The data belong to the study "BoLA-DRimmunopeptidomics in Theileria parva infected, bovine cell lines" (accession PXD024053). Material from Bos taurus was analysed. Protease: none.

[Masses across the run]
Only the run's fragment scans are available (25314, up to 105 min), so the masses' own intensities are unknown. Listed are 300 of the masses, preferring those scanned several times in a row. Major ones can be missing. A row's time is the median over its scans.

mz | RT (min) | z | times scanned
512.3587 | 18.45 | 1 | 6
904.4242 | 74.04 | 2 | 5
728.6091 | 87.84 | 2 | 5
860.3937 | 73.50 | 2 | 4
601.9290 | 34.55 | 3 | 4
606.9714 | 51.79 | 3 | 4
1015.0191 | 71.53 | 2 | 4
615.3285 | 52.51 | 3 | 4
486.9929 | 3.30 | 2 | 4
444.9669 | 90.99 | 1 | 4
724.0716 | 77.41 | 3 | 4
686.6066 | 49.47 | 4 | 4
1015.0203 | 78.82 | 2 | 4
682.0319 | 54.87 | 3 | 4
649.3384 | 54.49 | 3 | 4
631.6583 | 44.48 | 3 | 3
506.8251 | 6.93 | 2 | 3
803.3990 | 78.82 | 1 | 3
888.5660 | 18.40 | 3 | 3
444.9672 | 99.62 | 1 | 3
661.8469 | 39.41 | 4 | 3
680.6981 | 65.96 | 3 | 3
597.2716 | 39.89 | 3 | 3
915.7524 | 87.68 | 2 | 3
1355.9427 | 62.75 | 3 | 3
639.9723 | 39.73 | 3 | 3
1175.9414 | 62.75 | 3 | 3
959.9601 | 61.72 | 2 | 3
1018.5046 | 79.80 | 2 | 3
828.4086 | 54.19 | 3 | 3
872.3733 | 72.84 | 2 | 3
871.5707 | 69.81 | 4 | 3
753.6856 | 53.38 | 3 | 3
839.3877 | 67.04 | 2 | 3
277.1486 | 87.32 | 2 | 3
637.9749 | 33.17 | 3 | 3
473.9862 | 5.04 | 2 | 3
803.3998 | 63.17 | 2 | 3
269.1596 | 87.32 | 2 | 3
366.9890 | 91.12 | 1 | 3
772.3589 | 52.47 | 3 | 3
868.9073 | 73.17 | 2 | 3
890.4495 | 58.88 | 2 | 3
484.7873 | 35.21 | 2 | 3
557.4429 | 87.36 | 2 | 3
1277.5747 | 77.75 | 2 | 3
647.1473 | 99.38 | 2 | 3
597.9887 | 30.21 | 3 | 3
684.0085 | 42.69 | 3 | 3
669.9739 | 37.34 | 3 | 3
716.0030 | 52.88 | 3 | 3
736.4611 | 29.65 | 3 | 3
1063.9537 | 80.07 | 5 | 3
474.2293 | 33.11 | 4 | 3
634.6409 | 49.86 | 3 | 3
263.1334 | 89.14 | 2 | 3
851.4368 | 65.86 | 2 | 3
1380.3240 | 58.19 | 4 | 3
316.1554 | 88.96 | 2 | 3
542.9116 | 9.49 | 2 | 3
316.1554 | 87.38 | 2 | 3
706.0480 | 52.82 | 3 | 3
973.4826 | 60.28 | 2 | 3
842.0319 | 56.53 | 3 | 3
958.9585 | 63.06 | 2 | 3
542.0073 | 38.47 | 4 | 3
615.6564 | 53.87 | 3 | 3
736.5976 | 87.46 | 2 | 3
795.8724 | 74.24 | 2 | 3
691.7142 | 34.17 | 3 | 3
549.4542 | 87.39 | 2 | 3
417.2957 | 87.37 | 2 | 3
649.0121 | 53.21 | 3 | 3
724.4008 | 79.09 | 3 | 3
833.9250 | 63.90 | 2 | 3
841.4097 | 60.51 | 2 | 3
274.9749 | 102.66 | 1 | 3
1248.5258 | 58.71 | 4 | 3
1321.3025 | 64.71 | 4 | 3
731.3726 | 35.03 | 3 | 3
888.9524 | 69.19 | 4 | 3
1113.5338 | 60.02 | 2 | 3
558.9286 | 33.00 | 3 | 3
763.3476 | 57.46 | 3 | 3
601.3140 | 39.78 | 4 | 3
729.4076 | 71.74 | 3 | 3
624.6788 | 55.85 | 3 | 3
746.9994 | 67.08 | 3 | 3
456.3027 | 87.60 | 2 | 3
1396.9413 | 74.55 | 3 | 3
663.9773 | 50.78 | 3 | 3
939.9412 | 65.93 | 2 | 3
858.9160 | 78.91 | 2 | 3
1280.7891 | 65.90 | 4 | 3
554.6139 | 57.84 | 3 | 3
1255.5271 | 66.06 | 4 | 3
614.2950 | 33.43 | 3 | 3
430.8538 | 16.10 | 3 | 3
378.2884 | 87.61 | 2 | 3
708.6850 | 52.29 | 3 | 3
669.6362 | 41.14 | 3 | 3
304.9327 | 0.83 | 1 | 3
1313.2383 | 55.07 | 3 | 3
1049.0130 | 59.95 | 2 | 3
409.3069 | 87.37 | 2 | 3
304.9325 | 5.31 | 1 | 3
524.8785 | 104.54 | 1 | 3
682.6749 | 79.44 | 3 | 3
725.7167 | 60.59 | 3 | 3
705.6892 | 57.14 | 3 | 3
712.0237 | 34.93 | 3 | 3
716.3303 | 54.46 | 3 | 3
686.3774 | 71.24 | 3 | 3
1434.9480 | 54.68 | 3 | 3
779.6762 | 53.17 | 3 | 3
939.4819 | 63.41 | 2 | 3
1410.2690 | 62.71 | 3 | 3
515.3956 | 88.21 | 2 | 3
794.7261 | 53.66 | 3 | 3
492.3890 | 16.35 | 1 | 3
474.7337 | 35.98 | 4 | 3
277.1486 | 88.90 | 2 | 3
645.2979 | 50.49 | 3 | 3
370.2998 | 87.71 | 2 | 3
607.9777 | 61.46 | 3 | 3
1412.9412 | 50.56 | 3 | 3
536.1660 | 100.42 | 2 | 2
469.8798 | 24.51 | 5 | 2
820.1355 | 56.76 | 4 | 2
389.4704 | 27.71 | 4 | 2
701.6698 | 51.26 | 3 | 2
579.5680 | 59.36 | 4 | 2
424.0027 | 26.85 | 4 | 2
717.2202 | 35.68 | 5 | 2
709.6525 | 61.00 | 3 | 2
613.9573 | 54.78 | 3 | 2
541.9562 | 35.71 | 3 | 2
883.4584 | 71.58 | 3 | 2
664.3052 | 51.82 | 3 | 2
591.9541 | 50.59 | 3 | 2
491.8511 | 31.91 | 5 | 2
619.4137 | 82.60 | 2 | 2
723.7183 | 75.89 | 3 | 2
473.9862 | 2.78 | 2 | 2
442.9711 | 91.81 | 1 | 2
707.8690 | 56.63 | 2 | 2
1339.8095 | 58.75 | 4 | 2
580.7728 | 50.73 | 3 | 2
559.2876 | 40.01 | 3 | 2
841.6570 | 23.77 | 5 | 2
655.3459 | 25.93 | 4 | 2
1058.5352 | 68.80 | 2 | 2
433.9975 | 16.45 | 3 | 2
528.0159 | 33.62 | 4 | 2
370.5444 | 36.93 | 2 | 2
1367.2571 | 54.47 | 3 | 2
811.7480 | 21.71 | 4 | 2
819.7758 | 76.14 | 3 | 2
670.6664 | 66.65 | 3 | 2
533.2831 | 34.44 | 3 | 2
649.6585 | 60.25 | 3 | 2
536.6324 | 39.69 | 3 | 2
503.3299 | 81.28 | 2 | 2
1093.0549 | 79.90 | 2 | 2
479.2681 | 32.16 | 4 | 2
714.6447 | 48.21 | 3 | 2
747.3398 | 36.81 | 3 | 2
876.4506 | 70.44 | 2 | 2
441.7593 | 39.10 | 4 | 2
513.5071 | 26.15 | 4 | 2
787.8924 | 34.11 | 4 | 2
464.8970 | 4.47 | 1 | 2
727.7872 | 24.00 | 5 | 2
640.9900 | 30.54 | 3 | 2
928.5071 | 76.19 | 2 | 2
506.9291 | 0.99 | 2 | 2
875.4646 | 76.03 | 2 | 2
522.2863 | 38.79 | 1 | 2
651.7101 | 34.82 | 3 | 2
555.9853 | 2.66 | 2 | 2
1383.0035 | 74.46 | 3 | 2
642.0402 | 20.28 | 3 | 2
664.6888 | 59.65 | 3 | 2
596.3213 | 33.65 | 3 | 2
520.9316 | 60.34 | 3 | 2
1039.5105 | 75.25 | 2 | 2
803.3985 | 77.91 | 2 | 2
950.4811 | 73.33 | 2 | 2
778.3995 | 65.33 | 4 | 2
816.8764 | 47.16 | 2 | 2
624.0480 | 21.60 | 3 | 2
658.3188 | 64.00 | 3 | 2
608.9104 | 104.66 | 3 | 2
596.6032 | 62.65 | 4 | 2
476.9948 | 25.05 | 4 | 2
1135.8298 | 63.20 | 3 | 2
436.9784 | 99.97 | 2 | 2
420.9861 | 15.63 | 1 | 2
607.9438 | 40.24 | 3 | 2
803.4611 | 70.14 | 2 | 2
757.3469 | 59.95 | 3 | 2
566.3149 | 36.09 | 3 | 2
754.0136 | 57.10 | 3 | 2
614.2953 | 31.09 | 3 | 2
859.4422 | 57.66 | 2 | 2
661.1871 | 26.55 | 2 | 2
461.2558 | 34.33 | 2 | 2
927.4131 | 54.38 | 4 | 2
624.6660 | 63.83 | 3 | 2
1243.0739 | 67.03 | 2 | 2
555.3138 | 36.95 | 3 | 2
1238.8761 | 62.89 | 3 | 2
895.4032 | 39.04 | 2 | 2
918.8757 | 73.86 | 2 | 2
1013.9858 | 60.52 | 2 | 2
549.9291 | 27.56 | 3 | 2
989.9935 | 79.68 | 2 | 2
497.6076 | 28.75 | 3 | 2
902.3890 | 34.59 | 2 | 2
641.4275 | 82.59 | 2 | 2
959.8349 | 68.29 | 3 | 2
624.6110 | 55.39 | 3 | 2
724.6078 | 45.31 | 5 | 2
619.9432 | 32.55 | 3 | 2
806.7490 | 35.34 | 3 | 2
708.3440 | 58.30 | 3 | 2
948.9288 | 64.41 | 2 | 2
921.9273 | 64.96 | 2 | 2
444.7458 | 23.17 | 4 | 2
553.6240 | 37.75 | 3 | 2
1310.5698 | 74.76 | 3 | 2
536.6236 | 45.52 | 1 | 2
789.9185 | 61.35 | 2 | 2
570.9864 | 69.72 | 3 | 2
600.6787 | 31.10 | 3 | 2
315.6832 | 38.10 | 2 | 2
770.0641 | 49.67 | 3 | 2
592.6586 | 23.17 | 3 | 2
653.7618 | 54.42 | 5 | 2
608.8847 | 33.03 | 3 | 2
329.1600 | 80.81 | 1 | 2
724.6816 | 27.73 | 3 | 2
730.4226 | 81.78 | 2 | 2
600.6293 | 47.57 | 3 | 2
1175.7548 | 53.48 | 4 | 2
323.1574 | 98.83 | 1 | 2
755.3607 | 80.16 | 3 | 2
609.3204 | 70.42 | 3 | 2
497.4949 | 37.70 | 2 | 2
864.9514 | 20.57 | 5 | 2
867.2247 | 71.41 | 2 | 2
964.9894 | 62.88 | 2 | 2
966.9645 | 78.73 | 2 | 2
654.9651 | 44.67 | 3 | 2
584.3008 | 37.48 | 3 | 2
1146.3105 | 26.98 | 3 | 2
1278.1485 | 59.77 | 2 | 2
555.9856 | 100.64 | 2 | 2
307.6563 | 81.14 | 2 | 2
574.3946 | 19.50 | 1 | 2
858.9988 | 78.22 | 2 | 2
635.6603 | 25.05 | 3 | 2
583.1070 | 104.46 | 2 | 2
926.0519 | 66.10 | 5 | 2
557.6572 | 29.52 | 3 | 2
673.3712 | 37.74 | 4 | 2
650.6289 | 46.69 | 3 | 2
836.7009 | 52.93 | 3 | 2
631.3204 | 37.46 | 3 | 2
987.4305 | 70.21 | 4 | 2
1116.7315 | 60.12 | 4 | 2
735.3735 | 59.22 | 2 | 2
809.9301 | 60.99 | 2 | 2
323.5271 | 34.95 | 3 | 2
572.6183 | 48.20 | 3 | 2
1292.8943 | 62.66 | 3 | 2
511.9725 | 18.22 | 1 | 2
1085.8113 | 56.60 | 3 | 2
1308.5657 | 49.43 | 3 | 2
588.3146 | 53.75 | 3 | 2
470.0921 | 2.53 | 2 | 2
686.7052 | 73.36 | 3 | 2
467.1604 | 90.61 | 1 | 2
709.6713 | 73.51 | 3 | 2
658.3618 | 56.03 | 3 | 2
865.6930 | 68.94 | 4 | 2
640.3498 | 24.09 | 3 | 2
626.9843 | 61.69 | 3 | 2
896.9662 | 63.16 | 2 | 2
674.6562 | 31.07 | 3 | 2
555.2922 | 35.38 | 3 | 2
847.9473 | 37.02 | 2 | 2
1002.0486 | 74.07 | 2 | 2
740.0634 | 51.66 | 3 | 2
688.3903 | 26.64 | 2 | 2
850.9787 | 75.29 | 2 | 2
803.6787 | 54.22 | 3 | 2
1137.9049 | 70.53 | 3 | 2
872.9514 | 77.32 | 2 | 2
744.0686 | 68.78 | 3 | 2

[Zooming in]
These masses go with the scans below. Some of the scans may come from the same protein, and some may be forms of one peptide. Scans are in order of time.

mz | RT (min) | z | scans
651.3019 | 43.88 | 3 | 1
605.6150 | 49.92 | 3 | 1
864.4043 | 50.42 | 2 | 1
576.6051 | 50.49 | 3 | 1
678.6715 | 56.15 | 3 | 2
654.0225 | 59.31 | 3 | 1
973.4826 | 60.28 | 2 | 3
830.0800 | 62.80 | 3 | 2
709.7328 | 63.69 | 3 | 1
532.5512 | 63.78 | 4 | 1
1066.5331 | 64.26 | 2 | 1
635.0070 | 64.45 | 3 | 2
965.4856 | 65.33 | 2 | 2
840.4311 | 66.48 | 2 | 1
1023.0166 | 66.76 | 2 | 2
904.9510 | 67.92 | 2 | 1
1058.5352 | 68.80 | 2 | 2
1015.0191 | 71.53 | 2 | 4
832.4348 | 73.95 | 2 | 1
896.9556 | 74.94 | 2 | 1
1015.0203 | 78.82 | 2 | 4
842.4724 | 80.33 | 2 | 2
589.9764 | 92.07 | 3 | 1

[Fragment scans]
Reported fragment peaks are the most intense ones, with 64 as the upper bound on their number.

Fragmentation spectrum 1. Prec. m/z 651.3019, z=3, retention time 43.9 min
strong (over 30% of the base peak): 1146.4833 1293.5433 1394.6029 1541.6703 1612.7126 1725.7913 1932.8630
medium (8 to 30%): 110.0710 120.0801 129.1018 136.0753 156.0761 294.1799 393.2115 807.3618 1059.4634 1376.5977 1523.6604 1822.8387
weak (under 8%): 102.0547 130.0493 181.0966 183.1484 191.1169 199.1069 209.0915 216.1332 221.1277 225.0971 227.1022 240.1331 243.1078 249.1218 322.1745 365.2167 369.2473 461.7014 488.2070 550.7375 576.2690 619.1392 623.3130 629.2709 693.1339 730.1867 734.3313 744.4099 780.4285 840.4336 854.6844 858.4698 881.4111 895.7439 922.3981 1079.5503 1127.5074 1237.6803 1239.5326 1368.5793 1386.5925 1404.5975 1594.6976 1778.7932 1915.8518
Assignments:
156.08  y1+
243.11  y2+
488.21  y5+
807.36  y7+
922.40  y8+
461.70  y8++
1059.46  y9+
1146.48  y10+
1293.54  y11+
1394.60  y12+
1541.67  y13+
1612.71  y14+
1725.79  y15+
1822.84  y16+
227.10  b2+
225.10  y2-H2O+
1376.60  y12-H2O+
1523.66  y13-H2O+
1594.70  y14-H2O+
209.09  b2-H2O+
322.17  b3-H2O+
393.21  b4-H2O+
1127.51  b10-H2O+
1778.79  b16-H2O+
102.05  a1+
199.11  a2+
221.13  internal FT-CO
249.12  internal FT
110.07  H immonium
120.08  F immonium
136.08  Y immonium
Assignment: EPLAFTFSHDYRGSTSH (almost certain)

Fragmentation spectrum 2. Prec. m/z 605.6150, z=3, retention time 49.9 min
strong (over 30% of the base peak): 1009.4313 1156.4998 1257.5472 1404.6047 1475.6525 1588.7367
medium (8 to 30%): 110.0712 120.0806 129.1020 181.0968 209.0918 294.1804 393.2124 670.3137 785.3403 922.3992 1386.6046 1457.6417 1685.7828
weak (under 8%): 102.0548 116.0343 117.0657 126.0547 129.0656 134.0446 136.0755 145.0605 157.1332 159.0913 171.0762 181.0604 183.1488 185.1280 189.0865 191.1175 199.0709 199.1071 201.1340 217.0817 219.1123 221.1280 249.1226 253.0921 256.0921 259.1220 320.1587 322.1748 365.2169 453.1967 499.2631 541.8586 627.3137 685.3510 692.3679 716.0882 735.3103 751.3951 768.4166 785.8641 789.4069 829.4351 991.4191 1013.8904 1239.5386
Compared with scan 1, this peptide measures about 137.06 Da lighter. Shifted by that mass: scan 1's y7+ to 670.31 (y6+ here), y8+ to 785.34 (y7+ here), y9+ to 922.40 (y8+ here), y10+ to 1009.43 (y9+ here), y11+ to 1156.50 (y10+ here).
Assignments:
670.31  y6+
785.34  y7+
922.40  y8+
1009.43  y9+
1156.50  y10+
1257.55  y11+
1404.60  y12+
1475.65  y13+
1588.74  y14+
1685.78  y15+
189.09  y2-H2O+
991.42  y9-H2O+
1239.54  y11-H2O+
1386.60  y12-H2O+
1457.64  y13-H2O+
785.86  y14-H2O++
209.09  b2-H2O+
322.17  b3-H2O+
393.21  b4-H2O+
102.05  a1+
199.11  a2+
117.07  internal GS-CO
145.06  internal GS
157.13  internal LA-CO
185.13  internal LA
191.12  internal AF-CO
219.11  internal AF
221.13  internal FT-CO
249.12  internal FT
253.09  internal HD
320.16  internal AFT
110.07  H immonium
120.08  F immonium
136.08  Y immonium
Assignment: EPLAFTFSHDYRGSTS (almost certain)

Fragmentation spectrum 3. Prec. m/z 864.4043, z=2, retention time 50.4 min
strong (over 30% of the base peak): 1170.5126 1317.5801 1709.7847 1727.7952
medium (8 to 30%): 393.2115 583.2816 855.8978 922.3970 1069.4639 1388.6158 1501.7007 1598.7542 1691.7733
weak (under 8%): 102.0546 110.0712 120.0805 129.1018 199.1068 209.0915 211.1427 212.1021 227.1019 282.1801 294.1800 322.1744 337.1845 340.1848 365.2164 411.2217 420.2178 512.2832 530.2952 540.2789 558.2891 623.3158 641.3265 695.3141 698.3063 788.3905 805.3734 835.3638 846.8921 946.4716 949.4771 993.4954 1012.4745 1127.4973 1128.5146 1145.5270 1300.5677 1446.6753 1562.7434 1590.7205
Against scan 2, this peptide measures about 87.03 Da lighter. Moved by the same mass: that scan's y6+ to 583.28 (y5+ here), y7+ to 698.31 (y6+ here), y8+ to 835.36 (y7+ here), y9+ to 922.40 (y8+ here), y10+ to 1069.46 (y9+ here).
Assignments:
420.22  y4+
583.28  y5+
698.31  y6+
835.36  y7+
922.40  y8+
1069.46  y9+
1170.51  y10+
1317.58  y11+
1388.62  y12+
1501.70  y13+
1598.75  y14+
227.10  b2+
340.18  b3+
411.22  b4+
558.29  b5+
1145.53  b10+
209.09  b2-H2O+
322.17  b3-H2O+
393.21  b4-H2O+
540.28  b5-H2O+
641.33  b6-H2O+
788.39  b7-H2O+
1012.47  b9-H2O+
1446.68  b12-H2O+
1590.72  b14-H2O+
102.05  a1+
199.11  a2+
530.30  a5+
1727.80  prec+
211.14  internal PL
282.18  internal PLA
110.07  H immonium
120.08  F immonium
Assignment: EPLAFTFSHDYRGST (almost certain)

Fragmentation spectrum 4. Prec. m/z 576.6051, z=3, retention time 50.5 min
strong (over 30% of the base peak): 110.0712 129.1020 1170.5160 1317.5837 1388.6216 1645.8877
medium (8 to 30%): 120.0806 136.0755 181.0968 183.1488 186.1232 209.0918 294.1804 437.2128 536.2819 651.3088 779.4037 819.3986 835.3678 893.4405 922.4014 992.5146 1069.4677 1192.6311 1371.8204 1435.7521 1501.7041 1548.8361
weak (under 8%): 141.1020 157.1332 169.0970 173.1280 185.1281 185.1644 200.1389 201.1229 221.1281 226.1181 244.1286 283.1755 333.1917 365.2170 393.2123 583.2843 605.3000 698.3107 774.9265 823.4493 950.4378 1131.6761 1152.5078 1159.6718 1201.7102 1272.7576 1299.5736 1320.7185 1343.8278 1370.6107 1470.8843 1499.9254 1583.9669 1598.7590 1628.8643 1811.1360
Same neutral mass as scan 3, in a different charge state and at about the same time. Shared peaks include that scan's y7+, y8+, y9+, y10+, y11+, y12+, y13+ and y14+.
Assignments:
583.28  y5+
698.31  y6+
835.37  y7+
922.40  y8+
1069.47  y9+
1170.52  y10+
1317.58  y11+
1388.62  y12+
1501.70  y13+
1598.76  y14+
893.44  b8+
1152.51  y10-H2O+
1299.57  y11-H2O+
1370.61  y12-H2O+
209.09  b2-H2O+
393.21  b4-H2O+
157.13  internal LA-CO
185.13  internal LA
110.07  H immonium
120.08  F immonium
136.08  Y immonium
Assignment: EPLAFTFSHDYRGST (almost certain)

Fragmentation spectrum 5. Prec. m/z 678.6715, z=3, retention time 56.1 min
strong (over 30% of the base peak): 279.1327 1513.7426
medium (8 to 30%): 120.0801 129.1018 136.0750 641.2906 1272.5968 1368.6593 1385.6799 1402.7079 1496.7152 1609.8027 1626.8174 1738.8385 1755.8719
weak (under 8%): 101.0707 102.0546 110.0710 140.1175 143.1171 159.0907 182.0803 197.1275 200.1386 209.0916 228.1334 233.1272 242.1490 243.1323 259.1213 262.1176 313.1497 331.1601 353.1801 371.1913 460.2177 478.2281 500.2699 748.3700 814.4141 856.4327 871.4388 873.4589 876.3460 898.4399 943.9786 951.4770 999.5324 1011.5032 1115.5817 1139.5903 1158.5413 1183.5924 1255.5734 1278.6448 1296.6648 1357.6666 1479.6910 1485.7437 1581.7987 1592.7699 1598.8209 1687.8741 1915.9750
Assignments:
182.08  y1+
279.13  y2+
331.16  b3+
478.23  b4+
641.29  b5+
1272.60  b10+
1385.68  b11+
1513.74  b12+
1626.82  b13+
1755.87  b14+
313.15  b3-H2O+
460.22  b4-H2O+
1255.57  b10-NH3+
1368.66  b11-NH3+
1496.72  b12-NH3+
748.37  b12-H2O++
1609.80  b13-NH3+
1738.84  b14-NH3+
1485.74  a12+
1598.82  a13+
200.14  internal NL-CO
228.13  internal NL
242.15  internal LQ
243.13  internal LE
262.12  internal NF
353.18  internal QLE-H2O
371.19  internal QLE
101.07  Q immonium
102.05  E immonium
120.08  F immonium
136.08  Y immonium
Assignment: SDKFYKQNFNLQLEPY (almost certain)

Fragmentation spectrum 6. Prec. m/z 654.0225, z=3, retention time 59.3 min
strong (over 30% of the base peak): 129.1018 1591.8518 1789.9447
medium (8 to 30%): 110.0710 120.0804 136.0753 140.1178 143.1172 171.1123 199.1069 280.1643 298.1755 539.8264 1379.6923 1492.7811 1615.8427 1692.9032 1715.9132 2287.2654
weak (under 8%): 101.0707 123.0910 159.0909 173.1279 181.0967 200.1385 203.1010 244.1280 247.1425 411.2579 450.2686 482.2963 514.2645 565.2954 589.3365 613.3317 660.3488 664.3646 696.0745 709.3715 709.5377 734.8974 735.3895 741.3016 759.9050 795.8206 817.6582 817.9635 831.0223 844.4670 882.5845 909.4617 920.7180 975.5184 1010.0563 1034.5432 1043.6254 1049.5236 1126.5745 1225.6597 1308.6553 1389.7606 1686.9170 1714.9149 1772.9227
Assignments:
450.27  y4+
565.30  y5+
664.36  y6+
1049.52  y10+
1308.66  y12+
1379.69  y13+
1492.78  y14+
1591.85  y15+
1692.90  y16+
1789.94  y17+
171.11  b2+
1772.92  y17-NH3+
143.12  a2+
181.10  internal PT-H2O
199.11  internal PT
244.13  internal DK
247.14  internal FV
280.16  internal VPT-H2O
298.18  internal VPT
411.26  internal PTVL
482.30  internal PTVLA
613.33  internal PTVLAM
120.08  F immonium
Assignment: AVPTVLAMKNGDVVDKFVG (almost certain)

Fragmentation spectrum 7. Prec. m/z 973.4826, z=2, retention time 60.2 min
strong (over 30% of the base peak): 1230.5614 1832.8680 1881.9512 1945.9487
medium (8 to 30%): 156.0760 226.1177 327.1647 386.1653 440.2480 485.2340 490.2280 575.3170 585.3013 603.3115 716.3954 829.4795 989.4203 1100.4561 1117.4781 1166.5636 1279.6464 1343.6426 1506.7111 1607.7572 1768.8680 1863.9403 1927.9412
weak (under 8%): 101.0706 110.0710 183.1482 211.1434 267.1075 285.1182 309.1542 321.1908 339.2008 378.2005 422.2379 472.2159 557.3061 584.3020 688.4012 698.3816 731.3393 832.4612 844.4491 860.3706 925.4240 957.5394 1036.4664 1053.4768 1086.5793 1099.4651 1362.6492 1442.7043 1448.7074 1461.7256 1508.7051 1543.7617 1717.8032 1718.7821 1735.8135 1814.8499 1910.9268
Assignments:
156.08  y1+
285.12  y2+
386.17  y3+
485.23  y4+
584.30  y5+
731.34  y6+
860.37  y7+
989.42  y8+
1117.48  y9+
1230.56  y10+
1343.64  y11+
1506.71  y12+
1607.76  y13+
1735.81  y14+
1832.87  y15+
211.14  b2+
339.20  b3+
440.25  b4+
603.31  b5+
716.40  b6+
829.48  b7+
957.54  b8+
1086.58  b9+
1362.65  b11+
1461.73  b12+
267.11  y2-H2O+
925.42  y8-CH4SO+
1053.48  y9-CH4SO+
1099.47  y9-H2O+
1100.46  y9-NH3+
1166.56  y10-CH4SO+
1279.65  y11-CH4SO+
1442.70  y12-CH4SO+
1717.80  y14-H2O+
1718.78  y14-NH3+
1768.87  y15-CH4SO+
1814.85  y15-H2O+
321.19  b3-H2O+
422.24  b4-H2O+
585.30  b5-H2O+
698.38  b6-H2O+
1543.76  b13-NH3+
183.15  a2+
575.32  a5+
688.40  a6+
1945.95  prec+
226.12  internal PQ
309.15  internal PQT-H2O
327.16  internal PQT
378.20  internal TYI
490.23  internal PQTY
101.07  Q immonium
110.07  H immonium
Assignment: LPQTYIIQEEM(+15.99)VVTEH (almost certain)

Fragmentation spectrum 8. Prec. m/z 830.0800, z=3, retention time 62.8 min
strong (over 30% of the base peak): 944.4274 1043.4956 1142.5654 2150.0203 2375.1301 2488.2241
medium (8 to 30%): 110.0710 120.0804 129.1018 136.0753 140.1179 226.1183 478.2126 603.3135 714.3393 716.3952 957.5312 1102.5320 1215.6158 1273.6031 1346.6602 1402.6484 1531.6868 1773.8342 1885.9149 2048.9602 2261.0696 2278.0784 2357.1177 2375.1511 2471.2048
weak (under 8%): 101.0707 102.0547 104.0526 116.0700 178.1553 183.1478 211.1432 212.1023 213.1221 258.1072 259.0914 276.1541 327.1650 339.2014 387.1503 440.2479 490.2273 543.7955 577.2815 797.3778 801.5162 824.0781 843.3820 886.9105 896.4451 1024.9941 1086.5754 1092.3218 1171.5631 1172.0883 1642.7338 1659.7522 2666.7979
Relative to scan 7, this peptide measures about 542.27 Da heavier. Recurring here: that scan's b2+, b3+, b4+, b5+, b6+, b8+ and b9+. Shifted by that mass: scan 7's y6+ to 1273.60 (y11+ here), y7+ to 1402.65 (y12+ here), y8+ to 1531.69 (y13+ here), y9+ to 1659.75 (y14+ here), y11+ to 1885.91 (y16+ here).
Assignments:
276.15  y2+
478.21  y4+
577.28  y5+
714.34  y6+
843.38  y7+
944.43  y8+
1043.50  y9+
1142.57  y10+
1273.60  y11+
1402.65  y12+
1531.69  y13+
1659.75  y14+
886.91  y15++
1885.91  y16+
2048.96  y17+
1024.99  y17++
2150.02  y18+
2278.08  y19+
2375.15  y20+
211.14  b2+
339.20  b3+
440.25  b4+
603.31  b5+
716.40  b6+
957.53  b8+
1086.58  b9+
1215.62  b10+
1346.66  b11+
1642.73  y14-NH3+
2261.07  y19-NH3+
2357.12  y20-H2O+
183.15  a2+
824.08  prec-H2O+++
2488.22  prec+
226.12  internal PQ
258.11  internal QE
259.09  internal EE
327.17  internal PQT
387.15  internal QEE
490.23  internal PQTY
101.07  Q immonium
102.05  E immonium
104.05  M immonium
110.07  H immonium
136.08  Y immonium
Assignment: LPQTYIIQEEMVVTEHVSDKE (almost certain)

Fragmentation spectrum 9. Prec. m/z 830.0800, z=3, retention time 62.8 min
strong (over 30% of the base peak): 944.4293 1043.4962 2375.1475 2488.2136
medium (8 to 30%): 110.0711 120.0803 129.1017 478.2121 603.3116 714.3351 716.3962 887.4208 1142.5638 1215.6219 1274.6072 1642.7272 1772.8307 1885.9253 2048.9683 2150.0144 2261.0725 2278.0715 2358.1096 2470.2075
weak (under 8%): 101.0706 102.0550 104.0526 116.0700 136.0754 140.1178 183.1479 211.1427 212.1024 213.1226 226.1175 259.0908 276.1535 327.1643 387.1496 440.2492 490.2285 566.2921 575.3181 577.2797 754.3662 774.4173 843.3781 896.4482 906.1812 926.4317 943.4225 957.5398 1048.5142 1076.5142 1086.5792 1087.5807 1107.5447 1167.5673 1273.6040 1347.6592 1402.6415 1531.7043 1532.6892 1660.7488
Same precursor as scan 8 and at about the same time. Shared peaks include that scan's y11+, y12+, y13+, y16+, y17+, y18+, y19+ and y20+.
Assignments:
276.15  y2+
478.21  y4+
577.28  y5+
714.34  y6+
843.38  y7+
944.43  y8+
1043.50  y9+
1142.56  y10+
1273.60  y11+
1402.64  y12+
1531.70  y13+
1772.83  y15+
1885.93  y16+
2048.97  y17+
2150.01  y18+
2278.07  y19+
2375.15  y20+
211.14  b2+
440.25  b4+
603.31  b5+
716.40  b6+
957.54  b8+
1086.58  b9+
1215.62  b10+
1642.73  y14-NH3+
2261.07  y19-NH3+
2358.11  y20-NH3+
183.15  a2+
575.32  a5+
2488.21  prec+
226.12  internal PQ
259.09  internal EE
327.16  internal PQT
387.15  internal QEE
490.23  internal PQTY
101.07  Q immonium
102.06  E immonium
104.05  M immonium
110.07  H immonium
136.08  Y immonium
1087.58  b9+ isotope
Assignment: LPQTYIIQEEMVVTEHVSDKE (almost certain)

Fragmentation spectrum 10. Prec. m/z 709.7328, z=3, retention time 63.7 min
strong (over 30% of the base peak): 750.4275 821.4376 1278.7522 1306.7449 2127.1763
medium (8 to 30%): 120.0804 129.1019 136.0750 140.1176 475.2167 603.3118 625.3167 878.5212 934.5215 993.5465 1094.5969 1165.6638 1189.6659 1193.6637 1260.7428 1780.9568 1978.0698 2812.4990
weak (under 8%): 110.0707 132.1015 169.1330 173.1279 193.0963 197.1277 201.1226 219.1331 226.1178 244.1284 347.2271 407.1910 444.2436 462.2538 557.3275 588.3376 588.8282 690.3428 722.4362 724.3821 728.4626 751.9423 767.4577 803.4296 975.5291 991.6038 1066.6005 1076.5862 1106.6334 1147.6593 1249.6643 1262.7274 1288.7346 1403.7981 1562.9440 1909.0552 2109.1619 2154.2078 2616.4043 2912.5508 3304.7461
Assignments:
132.10  y1+
219.13  y2+
347.23  y3+
462.25  y4+
625.32  y5+
724.38  y6+
821.44  y7+
934.52  y8+
1249.66  y11+
750.43  b6+
878.52  b7+
993.55  b8+
1094.60  b9+
1193.66  b10+
1306.74  b11+
1403.80  b12+
751.94  b13++
1780.96  b15+
1909.06  b16+
201.12  y2-H2O+
444.24  y4-H2O+
803.43  y7-H2O+
975.53  b8-H2O+
1076.59  b9-H2O+
588.83  b10-NH3++
1288.73  b11-H2O+
1978.07  b17-H2O+
193.10  a2+
722.44  a6+
1066.60  a9+
1165.66  a10+
1278.75  a11+
2127.18  prec+
169.13  internal PV-CO
197.13  internal PV
244.13  internal KD
407.19  internal YDK
475.22  internal PVYD
603.31  internal PVYDK
690.34  internal PVYDKS
120.08  F immonium
136.08  Y immonium
Assignment: GYLRFLKDTVLPVYDKSL (almost certain)

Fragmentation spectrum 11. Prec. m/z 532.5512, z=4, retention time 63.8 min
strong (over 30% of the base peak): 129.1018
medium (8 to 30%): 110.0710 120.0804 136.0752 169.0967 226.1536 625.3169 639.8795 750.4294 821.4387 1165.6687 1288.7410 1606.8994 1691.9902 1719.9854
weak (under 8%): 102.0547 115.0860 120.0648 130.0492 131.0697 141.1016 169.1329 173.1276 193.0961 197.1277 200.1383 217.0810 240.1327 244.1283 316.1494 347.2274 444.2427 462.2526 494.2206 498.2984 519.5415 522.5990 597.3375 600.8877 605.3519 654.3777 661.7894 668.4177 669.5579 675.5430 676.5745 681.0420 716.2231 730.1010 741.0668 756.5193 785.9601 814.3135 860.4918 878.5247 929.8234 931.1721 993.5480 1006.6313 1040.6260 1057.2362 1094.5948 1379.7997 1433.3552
The same neutral mass as scan 10, in a different charge state and at about the same time. Recurring here: that scan's b6+, b7+, b8+, b9+, y3+, y4+, y5+ and y7+.
Assignments:
347.23  y3+
462.25  y4+
625.32  y5+
821.44  y7+
750.43  b6+
878.52  b7+
993.55  b8+
1094.59  b9+
597.34  b10++
444.24  y4-H2O+
1288.74  b11-H2O+
193.10  a2+
316.15  internal DTV
494.22  internal YDKS
120.08  F immonium
136.08  Y immonium
Assignment: GYLRFLKDTVLPVYDKSL (almost certain)

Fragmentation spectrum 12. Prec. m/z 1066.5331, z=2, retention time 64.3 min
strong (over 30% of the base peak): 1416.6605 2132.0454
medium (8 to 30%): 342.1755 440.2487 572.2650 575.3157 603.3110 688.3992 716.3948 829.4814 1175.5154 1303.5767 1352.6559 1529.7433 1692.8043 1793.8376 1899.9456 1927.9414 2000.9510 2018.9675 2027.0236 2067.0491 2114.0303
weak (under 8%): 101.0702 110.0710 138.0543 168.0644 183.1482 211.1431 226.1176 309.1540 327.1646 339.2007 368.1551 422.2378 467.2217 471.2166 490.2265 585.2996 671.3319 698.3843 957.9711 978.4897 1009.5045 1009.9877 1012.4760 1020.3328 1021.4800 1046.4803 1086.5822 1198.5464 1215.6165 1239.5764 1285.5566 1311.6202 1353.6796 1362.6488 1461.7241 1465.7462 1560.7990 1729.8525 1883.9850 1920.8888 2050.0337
Against scan 7, this peptide measures about 186.10 Da heavier. The peaks in common include that scan's b3+, b4+, b5+, b6+, b7+, b9+, b11+ and b12+. Moved by the same mass: scan 7's y1+ to 342.18 (y3+ here), y2+ to 471.22 (y4+ here), y3+ to 572.27 (y5+ here), y4+ to 671.33 (y6+ here), y7+ to 1046.48 (y9+ here).
Assignments:
342.18  y3+
471.22  y4+
572.27  y5+
671.33  y6+
1046.48  y9+
1175.52  y10+
1303.58  y11+
1416.66  y12+
1529.74  y13+
1692.80  y14+
1793.84  y15+
2018.97  y17+
1009.99  y17++
211.14  b2+
339.20  b3+
440.25  b4+
603.31  b5+
716.39  b6+
829.48  b7+
1086.58  b9+
1215.62  b10+
1362.65  b11+
1461.72  b12+
1560.80  b13+
1927.94  b16+
2027.02  b17+
1239.58  y11-CH4SO+
1285.56  y11-H2O+
1352.66  y12-CH4SO+
1465.75  y13-CH4SO+
1729.85  y15-CH4SO+
2000.95  y17-H2O+
422.24  b4-H2O+
585.30  b5-H2O+
698.38  b6-H2O+
183.15  a2+
575.32  a5+
688.40  a6+
1899.95  a16+
2132.05  prec+
226.12  internal PQ
309.15  internal PQT-H2O
327.16  internal PQT
368.16  internal TEH
467.22  internal VTEH
490.23  internal PQTY
101.07  Q immonium
110.07  H immonium
Assignment: LPQTYIIQEEM(+15.99)VVTEHVS (almost certain)

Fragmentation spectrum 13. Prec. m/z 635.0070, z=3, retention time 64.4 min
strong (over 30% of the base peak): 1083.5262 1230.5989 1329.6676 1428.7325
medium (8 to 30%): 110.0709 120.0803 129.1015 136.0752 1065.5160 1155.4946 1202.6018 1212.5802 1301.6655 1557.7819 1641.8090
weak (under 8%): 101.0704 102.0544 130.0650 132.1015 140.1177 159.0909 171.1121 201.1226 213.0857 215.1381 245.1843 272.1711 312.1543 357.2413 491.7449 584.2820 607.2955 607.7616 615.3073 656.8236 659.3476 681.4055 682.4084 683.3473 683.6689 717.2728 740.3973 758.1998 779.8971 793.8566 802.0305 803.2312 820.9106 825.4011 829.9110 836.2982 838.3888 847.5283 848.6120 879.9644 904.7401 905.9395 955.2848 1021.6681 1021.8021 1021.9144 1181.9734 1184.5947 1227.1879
Assignments:
132.10  y1+
245.18  y2+
491.74  b8++
1083.53  b9+
1230.60  b10+
1329.67  b11+
1428.73  b12+
1557.78  b13+
829.91  b14++
1065.52  b9-H2O+
1212.58  b10-H2O+
607.30  b10-NH3++
656.82  b11-NH3++
1641.81  b14-NH3+
820.91  b14-H2O++
1202.60  a10+
1301.67  a11+
215.14  internal TL
102.05  E immonium
110.07  H immonium
120.08  F immonium
Assignment: NAIRHFENTFVVETLI (almost certain)

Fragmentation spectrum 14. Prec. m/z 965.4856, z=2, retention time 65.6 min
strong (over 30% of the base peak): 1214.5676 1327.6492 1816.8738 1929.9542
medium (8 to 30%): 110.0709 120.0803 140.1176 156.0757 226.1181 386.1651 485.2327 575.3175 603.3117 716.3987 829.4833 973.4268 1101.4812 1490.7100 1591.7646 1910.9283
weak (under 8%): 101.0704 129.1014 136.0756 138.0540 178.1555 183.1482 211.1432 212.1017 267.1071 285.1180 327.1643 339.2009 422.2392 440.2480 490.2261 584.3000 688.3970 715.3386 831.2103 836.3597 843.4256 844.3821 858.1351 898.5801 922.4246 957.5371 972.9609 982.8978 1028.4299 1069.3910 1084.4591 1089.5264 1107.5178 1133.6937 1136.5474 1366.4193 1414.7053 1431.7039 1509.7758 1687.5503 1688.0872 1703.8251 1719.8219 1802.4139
Compared with scan 7, the neutral mass is about 15.99 Da lighter. Recurring here: scan 7's b6+, b7+, b8+, y1+, y2+, y3+, y4+ and y5+. Moved by the same mass: that scan's y6+ to 715.34, y7+ to 844.38, y8+ to 973.43, y9+ to 1101.48, y10+ to 1214.57.
Assignments:
156.08  y1+
285.12  y2+
386.17  y3+
485.23  y4+
584.30  y5+
715.34  y6+
844.38  y7+
973.43  y8+
1101.48  y9+
1214.57  y10+
1327.65  y11+
1490.71  y12+
1591.76  y13+
1719.82  y14+
1816.87  y15+
211.14  b2+
339.20  b3+
440.25  b4+
603.31  b5+
716.40  b6+
829.48  b7+
957.54  b8+
267.11  y2-H2O+
1084.46  y9-NH3+
422.24  b4-H2O+
183.15  a2+
575.32  a5+
688.40  a6+
1929.95  prec+
226.12  internal PQ
327.16  internal PQT
490.23  internal PQTY
101.07  Q immonium
110.07  H immonium
136.08  Y immonium
Assignment: LPQTYIIQEEMVVTEH (almost certain)

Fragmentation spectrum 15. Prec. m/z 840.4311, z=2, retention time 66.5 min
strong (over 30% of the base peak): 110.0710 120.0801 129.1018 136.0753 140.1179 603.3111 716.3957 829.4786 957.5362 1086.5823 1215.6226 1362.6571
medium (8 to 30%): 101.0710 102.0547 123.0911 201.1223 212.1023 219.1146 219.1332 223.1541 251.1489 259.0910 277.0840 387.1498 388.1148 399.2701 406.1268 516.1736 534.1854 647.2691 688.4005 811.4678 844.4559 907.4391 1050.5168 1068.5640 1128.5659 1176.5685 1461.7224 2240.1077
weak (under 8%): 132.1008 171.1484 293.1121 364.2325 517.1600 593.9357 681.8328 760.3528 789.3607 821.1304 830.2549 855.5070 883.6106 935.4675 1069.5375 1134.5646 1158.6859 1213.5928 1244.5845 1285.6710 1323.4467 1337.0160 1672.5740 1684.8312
Relative to scan 7, the neutral mass is about 266.10 Da lighter. The peaks in common include scan 7's b5+, b6+, b7+, b8+, b9+, b11+ and b12+. Moved by the same mass: that scan's y4+ to 219.13 (y2+ here).
Assignments:
219.13  y2+
603.31  b5+
716.40  b6+
829.48  b7+
957.54  b8+
1086.58  b9+
1215.62  b10+
1362.66  b11+
1461.72  b12+
102.05  y1-H2O+
201.12  y2-H2O+
811.47  b7-H2O+
1068.56  b9-H2O+
688.40  a6+
259.09  internal EE
277.08  internal EM(+15.99)
387.15  internal QEE
388.11  internal EEM(+15.99)-H2O
406.13  internal EEM(+15.99)
534.19  internal QEEM(+15.99)
101.07  Q immonium
136.08  Y immonium
Assignment: LPQTYIIQEEM(+15.99)VVT (almost certain)

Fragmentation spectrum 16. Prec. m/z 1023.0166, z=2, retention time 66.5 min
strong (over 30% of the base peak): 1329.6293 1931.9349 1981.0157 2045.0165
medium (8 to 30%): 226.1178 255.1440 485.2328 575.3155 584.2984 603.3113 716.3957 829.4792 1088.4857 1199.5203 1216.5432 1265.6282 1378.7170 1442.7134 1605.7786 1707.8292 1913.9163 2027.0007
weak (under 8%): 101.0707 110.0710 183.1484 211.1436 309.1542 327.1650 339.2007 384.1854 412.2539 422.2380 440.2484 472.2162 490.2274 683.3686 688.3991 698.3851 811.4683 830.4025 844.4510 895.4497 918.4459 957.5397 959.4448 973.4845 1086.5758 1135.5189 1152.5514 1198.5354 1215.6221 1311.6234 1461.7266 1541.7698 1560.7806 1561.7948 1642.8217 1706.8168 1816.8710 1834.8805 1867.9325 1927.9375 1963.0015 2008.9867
Against scan 12, the neutral mass is about 87.03 Da lighter. Recurring here: scan 12's b5+, b6+, b7+, b9+, b10+, b12+, b13+ and b16+. Shifted by that mass: that scan's y3+ to 255.14 (y2+ here), y4+ to 384.19 (y3+ here), y5+ to 485.23 (y4+ here), y6+ to 584.30 (y5+ here), y9+ to 959.44 (y8+ here).
Assignments:
255.14  y2+
384.19  y3+
485.23  y4+
584.30  y5+
683.37  y6+
830.40  y7+
959.44  y8+
1088.49  y9+
1216.54  y10+
1329.63  y11+
1442.71  y12+
1605.78  y13+
1706.82  y14+
1834.88  y15+
1931.93  y16+
211.14  b2+
339.20  b3+
440.25  b4+
603.31  b5+
716.40  b6+
829.48  b7+
957.54  b8+
1086.58  b9+
1215.62  b10+
1461.73  b12+
1560.78  b13+
1927.94  b16+
895.45  y8-CH4SO+
1152.55  y10-CH4SO+
1198.54  y10-H2O+
1199.52  y10-NH3+
1265.63  y11-CH4SO+
1311.62  y11-H2O+
1378.72  y12-CH4SO+
1541.77  y13-CH4SO+
1642.82  y14-CH4SO+
1816.87  y15-H2O+
1867.93  y16-CH4SO+
1913.92  y16-H2O+
422.24  b4-H2O+
698.39  b6-H2O+
811.47  b7-H2O+
183.15  a2+
412.25  a4+
575.32  a5+
688.40  a6+
2045.02  prec+
226.12  internal PQ
309.15  internal PQT-H2O
327.17  internal PQT
490.23  internal PQTY
101.07  Q immonium
110.07  H immonium
1561.79  b13+ isotope
1707.83  y14+ isotope
Assignment: LPQTYIIQEEM(+15.99)VVTEHV (almost certain)

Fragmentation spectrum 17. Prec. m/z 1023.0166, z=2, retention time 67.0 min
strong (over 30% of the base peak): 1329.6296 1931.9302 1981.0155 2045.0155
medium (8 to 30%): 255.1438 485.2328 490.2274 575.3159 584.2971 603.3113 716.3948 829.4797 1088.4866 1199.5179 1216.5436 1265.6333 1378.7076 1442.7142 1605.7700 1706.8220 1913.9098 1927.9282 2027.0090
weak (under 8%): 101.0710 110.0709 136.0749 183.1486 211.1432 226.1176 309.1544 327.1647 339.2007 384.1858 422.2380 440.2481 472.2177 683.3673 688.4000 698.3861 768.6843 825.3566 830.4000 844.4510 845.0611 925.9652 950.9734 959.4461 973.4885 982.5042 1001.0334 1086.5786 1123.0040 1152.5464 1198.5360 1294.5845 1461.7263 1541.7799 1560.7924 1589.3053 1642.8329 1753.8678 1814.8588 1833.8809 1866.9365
The same precursor as scan 16. Shared peaks include scan 16's y8+, y9+, y10+, y11+, y12+, y13+, y14+ and y16+.
Assignments:
255.14  y2+
384.19  y3+
485.23  y4+
584.30  y5+
683.37  y6+
830.40  y7+
959.45  y8+
1088.49  y9+
1216.54  y10+
1329.63  y11+
1442.71  y12+
1605.77  y13+
1706.82  y14+
1931.93  y16+
211.14  b2+
339.20  b3+
440.25  b4+
603.31  b5+
716.39  b6+
829.48  b7+
1086.58  b9+
1461.73  b12+
1560.79  b13+
1927.93  b16+
1152.55  y10-CH4SO+
1198.54  y10-H2O+
1199.52  y10-NH3+
1265.63  y11-CH4SO+
1378.71  y12-CH4SO+
1541.78  y13-CH4SO+
1642.83  y14-CH4SO+
1913.91  y16-H2O+
422.24  b4-H2O+
698.39  b6-H2O+
183.15  a2+
575.32  a5+
688.40  a6+
2045.02  prec+
226.12  internal PQ
309.15  internal PQT-H2O
327.16  internal PQT
490.23  internal PQTY
101.07  Q immonium
110.07  H immonium
136.07  Y immonium
Assignment: LPQTYIIQEEM(+15.99)VVTEHV (almost certain)

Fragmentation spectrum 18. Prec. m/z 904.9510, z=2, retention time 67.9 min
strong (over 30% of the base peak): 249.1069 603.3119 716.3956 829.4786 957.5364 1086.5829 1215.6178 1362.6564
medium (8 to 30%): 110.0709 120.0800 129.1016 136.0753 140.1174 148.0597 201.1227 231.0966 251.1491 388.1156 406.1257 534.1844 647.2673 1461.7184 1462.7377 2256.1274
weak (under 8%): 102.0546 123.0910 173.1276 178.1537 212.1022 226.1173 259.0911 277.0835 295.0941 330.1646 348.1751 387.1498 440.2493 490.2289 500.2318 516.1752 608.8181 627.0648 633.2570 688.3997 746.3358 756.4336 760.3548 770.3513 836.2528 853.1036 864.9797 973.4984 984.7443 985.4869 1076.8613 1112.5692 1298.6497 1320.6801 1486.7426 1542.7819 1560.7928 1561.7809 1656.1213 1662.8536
Relative to scan 15, this peptide measures about 129.04 Da heavier. Shared peaks include that scan's b5+, b6+, b7+, b8+, b9+, b10+, b11+ and b12+. Shifted by that mass: scan 15's y2+ to 348.18 (y3+ here).
Assignments:
148.06  y1+
249.11  y2+
348.18  y3+
440.25  b4+
603.31  b5+
716.40  b6+
829.48  b7+
957.54  b8+
1086.58  b9+
1215.62  b10+
1362.66  b11+
1461.72  b12+
1560.79  b13+
231.10  y2-H2O+
330.16  y3-H2O+
1298.65  b11-CH4SO+
1542.78  b13-H2O+
688.40  a6+
173.13  internal VT-CO
201.12  internal VT
226.12  internal PQ
259.09  internal EE
277.08  internal EM(+15.99)
387.15  internal QEE
388.12  internal EEM(+15.99)-H2O
406.13  internal EEM(+15.99)
490.23  internal PQTY
500.23  internal IQEE
534.18  internal QEEM(+15.99)
102.05  E immonium
136.08  Y immonium
Assignment: LPQTYIIQEEM(+15.99)VVTE (almost certain)

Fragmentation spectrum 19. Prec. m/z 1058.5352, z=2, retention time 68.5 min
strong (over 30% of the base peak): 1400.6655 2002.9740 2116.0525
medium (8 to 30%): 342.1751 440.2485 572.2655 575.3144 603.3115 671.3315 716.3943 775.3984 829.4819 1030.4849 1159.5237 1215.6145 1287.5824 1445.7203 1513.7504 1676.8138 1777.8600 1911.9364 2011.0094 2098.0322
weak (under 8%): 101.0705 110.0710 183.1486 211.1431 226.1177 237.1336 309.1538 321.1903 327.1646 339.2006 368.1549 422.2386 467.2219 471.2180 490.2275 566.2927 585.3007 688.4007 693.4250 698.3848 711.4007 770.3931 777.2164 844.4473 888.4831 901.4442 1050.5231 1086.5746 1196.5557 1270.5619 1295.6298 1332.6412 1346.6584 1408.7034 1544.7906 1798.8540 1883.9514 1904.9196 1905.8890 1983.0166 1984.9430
Against scan 12, the neutral mass is about 16.00 Da lighter. The peaks in common include that scan's b6+, b7+, b9+, b10+, y3+, y4+, y5+ and y6+. Moved by the same mass: that scan's b11+ to 1346.66, b12+ to 1445.72, b13+ to 1544.79, b16+ to 1911.94, b17+ to 2011.01.
Assignments:
342.18  y3+
471.22  y4+
572.27  y5+
671.33  y6+
770.39  y7+
901.44  y8+
1030.48  y9+
1159.52  y10+
1287.58  y11+
1400.67  y12+
1513.75  y13+
1676.81  y14+
1777.86  y15+
2002.97  y17+
211.14  b2+
339.20  b3+
440.25  b4+
603.31  b5+
716.39  b6+
829.48  b7+
1086.57  b9+
1215.61  b10+
1346.66  b11+
1445.72  b12+
1544.79  b13+
1911.94  b16+
2011.01  b17+
1270.56  y11-NH3+
1984.94  y17-H2O+
321.19  b3-H2O+
422.24  b4-H2O+
585.30  b5-H2O+
698.38  b6-H2O+
183.15  a2+
575.31  a5+
688.40  a6+
1883.95  a16+
1983.02  a17+
2116.05  prec+
226.12  internal PQ
237.13  internal HV
309.15  internal PQT-H2O
327.16  internal PQT
368.15  internal TEH
467.22  internal VTEH
490.23  internal PQTY
101.07  Q immonium
110.07  H immonium
Assignment: LPQTYIIQEEMVVTEHVS (almost certain)

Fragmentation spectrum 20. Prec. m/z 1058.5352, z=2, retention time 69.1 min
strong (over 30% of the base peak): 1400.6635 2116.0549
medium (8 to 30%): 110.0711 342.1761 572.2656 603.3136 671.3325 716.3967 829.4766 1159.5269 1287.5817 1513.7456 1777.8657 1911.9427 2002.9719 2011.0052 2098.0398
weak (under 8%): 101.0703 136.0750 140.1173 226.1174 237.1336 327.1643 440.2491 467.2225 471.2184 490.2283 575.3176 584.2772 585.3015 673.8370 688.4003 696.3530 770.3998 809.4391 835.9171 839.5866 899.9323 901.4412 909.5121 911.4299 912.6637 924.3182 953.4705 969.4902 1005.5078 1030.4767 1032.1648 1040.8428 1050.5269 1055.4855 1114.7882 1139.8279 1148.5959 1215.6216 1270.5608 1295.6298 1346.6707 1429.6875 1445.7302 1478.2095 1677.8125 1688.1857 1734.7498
Same precursor as scan 19. Shared peaks include scan 19's y8+, y9+, y10+, y11+, y12+, y13+, y15+ and y17+.
Assignments:
342.18  y3+
471.22  y4+
572.27  y5+
671.33  y6+
770.40  y7+
901.44  y8+
1030.48  y9+
1159.53  y10+
1287.58  y11+
1400.66  y12+
1513.75  y13+
1777.87  y15+
953.47  y16++
2002.97  y17+
440.25  b4+
603.31  b5+
716.40  b6+
829.48  b7+
1215.62  b10+
1346.67  b11+
1445.73  b12+
1911.94  b16+
2011.01  b17+
1270.56  y11-NH3+
585.30  b5-H2O+
575.32  a5+
688.40  a6+
2116.05  prec+
226.12  internal PQ
237.13  internal HV
327.16  internal PQT
467.22  internal VTEH
490.23  internal PQTY
101.07  Q immonium
110.07  H immonium
136.08  Y immonium
Assignment: LPQTYIIQEEMVVTEHVS (almost certain)

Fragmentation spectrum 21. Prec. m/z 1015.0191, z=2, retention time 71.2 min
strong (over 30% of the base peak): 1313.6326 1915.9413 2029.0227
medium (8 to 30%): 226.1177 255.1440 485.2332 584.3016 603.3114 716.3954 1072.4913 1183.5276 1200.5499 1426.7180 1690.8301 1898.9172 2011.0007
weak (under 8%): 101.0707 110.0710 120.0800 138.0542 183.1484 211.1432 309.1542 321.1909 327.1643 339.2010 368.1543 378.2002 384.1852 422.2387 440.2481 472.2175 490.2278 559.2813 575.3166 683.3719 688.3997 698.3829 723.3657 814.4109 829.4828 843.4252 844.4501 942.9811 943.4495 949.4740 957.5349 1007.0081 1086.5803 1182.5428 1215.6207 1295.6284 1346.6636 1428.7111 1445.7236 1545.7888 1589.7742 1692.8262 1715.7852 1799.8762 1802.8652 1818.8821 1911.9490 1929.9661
Compared with scan 16, this peptide measures about 16.00 Da lighter. Shared peaks include that scan's b8+, b9+, b10+, y2+, y3+, y4+, y5+ and y6+. Moved by the same mass: scan 16's b12+ to 1445.72, b16+ to 1911.95, y7+ to 814.41, y8+ to 943.45, y9+ to 1072.49.
Assignments:
255.14  y2+
384.19  y3+
485.23  y4+
584.30  y5+
683.37  y6+
814.41  y7+
943.45  y8+
1072.49  y9+
1200.55  y10+
1313.63  y11+
1426.72  y12+
1589.77  y13+
1690.83  y14+
1818.88  y15+
1915.94  y16+
211.14  b2+
339.20  b3+
440.25  b4+
603.31  b5+
716.40  b6+
829.48  b7+
957.53  b8+
1086.58  b9+
1215.62  b10+
1346.66  b11+
1445.72  b12+
1911.95  b16+
1182.54  y10-H2O+
1183.53  y10-NH3+
1295.63  y11-H2O+
1898.92  y16-NH3+
949.47  y16-H2O++
321.19  b3-H2O+
422.24  b4-H2O+
698.38  b6-H2O+
1428.71  b12-NH3+
183.15  a2+
575.32  a5+
688.40  a6+
2029.02  prec+
226.12  internal PQ
309.15  internal PQT-H2O
327.16  internal PQT
368.15  internal TEH
378.20  internal TYI
490.23  internal PQTY
101.07  Q immonium
110.07  H immonium
Assignment: LPQTYIIQEEMVVTEHV (almost certain)

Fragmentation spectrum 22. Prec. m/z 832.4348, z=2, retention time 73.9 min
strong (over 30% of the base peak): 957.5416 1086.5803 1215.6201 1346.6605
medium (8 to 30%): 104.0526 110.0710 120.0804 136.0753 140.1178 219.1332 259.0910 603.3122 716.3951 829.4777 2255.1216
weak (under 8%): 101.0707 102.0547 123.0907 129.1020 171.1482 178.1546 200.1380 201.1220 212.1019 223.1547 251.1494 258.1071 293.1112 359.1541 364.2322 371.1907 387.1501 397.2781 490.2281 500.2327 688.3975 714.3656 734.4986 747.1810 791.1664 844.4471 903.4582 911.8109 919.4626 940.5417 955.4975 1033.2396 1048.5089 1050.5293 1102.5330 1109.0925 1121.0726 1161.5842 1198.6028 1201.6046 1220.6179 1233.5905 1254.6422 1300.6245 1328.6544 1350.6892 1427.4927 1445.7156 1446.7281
Compared with scan 15, the neutral mass is about 15.99 Da lighter. Recurring here: scan 15's b5+, b6+, b7+, b8+, b9+, b10+ and y2+. Shifted by that mass: scan 15's b11+ to 1346.66.
Assignments:
219.13  y2+
603.31  b5+
716.40  b6+
829.48  b7+
957.54  b8+
1086.58  b9+
1215.62  b10+
1346.66  b11+
102.05  y1-H2O+
201.12  y2-H2O+
1198.60  b10-NH3+
1328.65  b11-H2O+
688.40  a6+
258.11  internal QE
259.09  internal EE
371.19  internal IQE
387.15  internal QEE
490.23  internal PQTY
500.23  internal IQEE
101.07  Q immonium
104.05  M immonium
136.08  Y immonium
Assignment: LPQTYIIQEEMVVT (almost certain)

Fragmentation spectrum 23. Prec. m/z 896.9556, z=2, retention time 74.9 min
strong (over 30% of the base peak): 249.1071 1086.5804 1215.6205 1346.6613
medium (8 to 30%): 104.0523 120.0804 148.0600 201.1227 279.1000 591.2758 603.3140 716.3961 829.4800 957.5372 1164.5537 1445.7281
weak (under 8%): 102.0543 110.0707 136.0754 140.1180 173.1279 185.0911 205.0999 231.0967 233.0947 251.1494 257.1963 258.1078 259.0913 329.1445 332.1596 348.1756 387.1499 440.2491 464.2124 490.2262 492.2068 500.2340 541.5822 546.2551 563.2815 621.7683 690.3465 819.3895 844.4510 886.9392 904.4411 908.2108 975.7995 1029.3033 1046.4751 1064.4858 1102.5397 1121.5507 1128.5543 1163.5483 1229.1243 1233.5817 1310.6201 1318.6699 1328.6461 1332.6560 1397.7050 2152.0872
Compared with scan 18, the neutral mass is about 15.99 Da lighter. Recurring here: that scan's b6+, b7+, b8+, b9+, b10+, y1+, y2+ and y3+. Moved by the same mass: scan 18's b11+ to 1346.66, b12+ to 1445.73.
Assignments:
148.06  y1+
249.11  y2+
348.18  y3+
440.25  b4+
603.31  b5+
716.40  b6+
829.48  b7+
957.54  b8+
1086.58  b9+
1215.62  b10+
1346.66  b11+
1445.73  b12+
231.10  y2-H2O+
1328.65  b11-H2O+
1318.67  a11+
173.13  internal VT-CO
201.12  internal VT
258.11  internal QE
259.09  internal EE
387.15  internal QEE
490.23  internal PQTY
500.23  internal IQEE
102.05  E immonium
104.05  M immonium
136.08  Y immonium
Assignment: LPQTYIIQEEMVVTE (almost certain)
Probably co-isolated: AGAEYVVESTGVFTTME, charge 2, m/z 895.91; its peaks: y2+ 279.10, b4+ 329.14, b5+ 492.21, b6+ 591.28, b7+ 690.35, b8+ 819.39, b11+ 1064.49, b12+ 1163.55, b13+ 1310.62

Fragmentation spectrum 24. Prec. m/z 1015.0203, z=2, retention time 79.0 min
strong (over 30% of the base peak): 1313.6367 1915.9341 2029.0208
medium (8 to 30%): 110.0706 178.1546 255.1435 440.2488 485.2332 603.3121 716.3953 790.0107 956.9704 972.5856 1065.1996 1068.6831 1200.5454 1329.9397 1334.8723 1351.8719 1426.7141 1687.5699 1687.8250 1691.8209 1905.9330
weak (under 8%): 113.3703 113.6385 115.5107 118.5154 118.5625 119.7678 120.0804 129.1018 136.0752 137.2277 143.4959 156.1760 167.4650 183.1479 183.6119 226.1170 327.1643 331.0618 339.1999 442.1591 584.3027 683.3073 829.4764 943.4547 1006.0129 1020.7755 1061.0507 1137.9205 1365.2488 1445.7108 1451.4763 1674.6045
The same precursor as scan 21, but 8 min later. The peaks in common include scan 21's y2+, y4+, y5+, y8+, y10+, y11+, y12+ and y16+.
Assignments:
255.14  y2+
485.23  y4+
584.30  y5+
943.45  y8+
1200.55  y10+
1313.64  y11+
1426.71  y12+
1915.93  y16+
339.20  b3+
440.25  b4+
603.31  b5+
716.40  b6+
829.48  b7+
1445.71  b12+
183.15  a2+
1006.01  prec-H2O++
2029.02  prec+
226.12  internal PQ
327.16  internal PQT
110.07  H immonium
136.08  Y immonium
Assignment: LPQTYIIQEEMVVTEHV (almost certain)

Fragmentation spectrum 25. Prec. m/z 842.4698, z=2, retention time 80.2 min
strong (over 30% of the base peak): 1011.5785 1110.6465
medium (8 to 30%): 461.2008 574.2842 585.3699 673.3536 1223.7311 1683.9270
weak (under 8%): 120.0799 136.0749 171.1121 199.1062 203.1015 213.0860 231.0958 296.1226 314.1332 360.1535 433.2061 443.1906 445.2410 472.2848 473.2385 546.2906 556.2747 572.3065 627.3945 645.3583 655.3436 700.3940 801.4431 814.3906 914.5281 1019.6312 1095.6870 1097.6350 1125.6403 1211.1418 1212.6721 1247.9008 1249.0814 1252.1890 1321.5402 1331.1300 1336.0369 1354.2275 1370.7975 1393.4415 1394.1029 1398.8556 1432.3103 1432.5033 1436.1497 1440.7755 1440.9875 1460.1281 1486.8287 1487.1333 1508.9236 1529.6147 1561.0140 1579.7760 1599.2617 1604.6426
Assignments:
203.10  y2+
472.28  y4+
585.37  y5+
700.39  y6+
801.44  y7+
914.53  y8+
1011.58  y9+
1110.65  y10+
1223.73  y11+
1370.80  y12+
199.11  b2+
314.13  b3+
461.20  b4+
574.28  b5+
673.35  b6+
296.12  b3-H2O+
443.19  b4-H2O+
556.27  b5-H2O+
655.34  b6-H2O+
171.11  a2+
433.21  a4+
546.29  a5+
645.36  a6+
1683.93  prec+
213.09  internal PD
360.15  internal PDF
473.24  internal PDFI
572.31  internal PDFIV
120.08  F immonium
Assignment: TPDFIVPLTDLRIPS (almost certain)

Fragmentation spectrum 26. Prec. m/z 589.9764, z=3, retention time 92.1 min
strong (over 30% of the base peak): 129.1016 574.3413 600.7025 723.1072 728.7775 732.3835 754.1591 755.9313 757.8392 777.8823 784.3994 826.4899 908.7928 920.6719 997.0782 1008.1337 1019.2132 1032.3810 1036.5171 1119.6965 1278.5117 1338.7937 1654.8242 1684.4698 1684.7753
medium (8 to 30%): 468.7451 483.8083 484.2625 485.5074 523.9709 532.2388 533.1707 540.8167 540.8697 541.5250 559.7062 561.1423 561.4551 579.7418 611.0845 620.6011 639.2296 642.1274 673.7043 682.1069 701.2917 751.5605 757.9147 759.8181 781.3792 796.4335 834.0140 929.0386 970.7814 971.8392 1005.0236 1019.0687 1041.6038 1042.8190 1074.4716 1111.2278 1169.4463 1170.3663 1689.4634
Assignments: nothing assigned
Assignment: no peptide assigned

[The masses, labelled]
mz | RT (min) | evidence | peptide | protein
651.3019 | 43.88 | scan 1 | EPLAFTFSHDYRGSTSH | APOB
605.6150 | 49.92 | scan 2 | EPLAFTFSHDYRGSTS | APOB
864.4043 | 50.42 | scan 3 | EPLAFTFSHDYRGST | APOB
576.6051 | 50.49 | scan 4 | EPLAFTFSHDYRGST | APOB
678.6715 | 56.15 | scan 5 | SDKFYKQNFNLQLEPY | APOB
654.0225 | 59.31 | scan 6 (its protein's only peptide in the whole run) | AVPTVLAMKNGDVVDKFVG | TXN2 (rests on one peptide)
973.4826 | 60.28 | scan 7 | LPQTYIIQEEM(+15.99)VVTEH | ITM2C
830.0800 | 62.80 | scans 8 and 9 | LPQTYIIQEEMVVTEHVSDKE | ITM2C
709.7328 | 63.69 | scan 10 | GYLRFLKDTVLPVYDKSL | APOB
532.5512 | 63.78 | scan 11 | GYLRFLKDTVLPVYDKSL | APOB
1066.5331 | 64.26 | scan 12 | LPQTYIIQEEM(+15.99)VVTEHVS | ITM2C
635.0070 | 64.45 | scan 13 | NAIRHFENTFVVETLI | ITM2C
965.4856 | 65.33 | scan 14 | LPQTYIIQEEMVVTEH | ITM2C
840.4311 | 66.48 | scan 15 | LPQTYIIQEEM(+15.99)VVT | ITM2C
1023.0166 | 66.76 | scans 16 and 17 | LPQTYIIQEEM(+15.99)VVTEHV | ITM2C
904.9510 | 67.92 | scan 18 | LPQTYIIQEEM(+15.99)VVTE | ITM2C
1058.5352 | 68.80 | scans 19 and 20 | LPQTYIIQEEMVVTEHVS | ITM2C
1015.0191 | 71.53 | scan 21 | LPQTYIIQEEMVVTEHV | ITM2C
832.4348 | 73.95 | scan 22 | LPQTYIIQEEMVVT | ITM2C
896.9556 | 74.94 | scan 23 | LPQTYIIQEEMVVTE | ITM2C
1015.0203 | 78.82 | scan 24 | LPQTYIIQEEMVVTEHV | ITM2C
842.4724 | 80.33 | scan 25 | TPDFIVPLTDLRIPS | APOB
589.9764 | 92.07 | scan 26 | unknown | -

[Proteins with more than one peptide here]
- Scans 1, 2, 3, 4, 5, 10, 11 and 25: 6 peptides of Apolipoprotein B (APOB, E1BNR0). These scans cover residues 1773-1788, 1933-1949, 2605-2619 and 3659-3676 of its 4567 residues.
- Scans 7, 8, 9, 12, 13, 14, 15, 16, 17, 18, 19, 20, 21, 22, 23 and 24: 7 peptides of Integral membrane protein 2C (ITM2C, A2VDN0). These scans cover residues 196-216 and 252-267 of its 271 residues.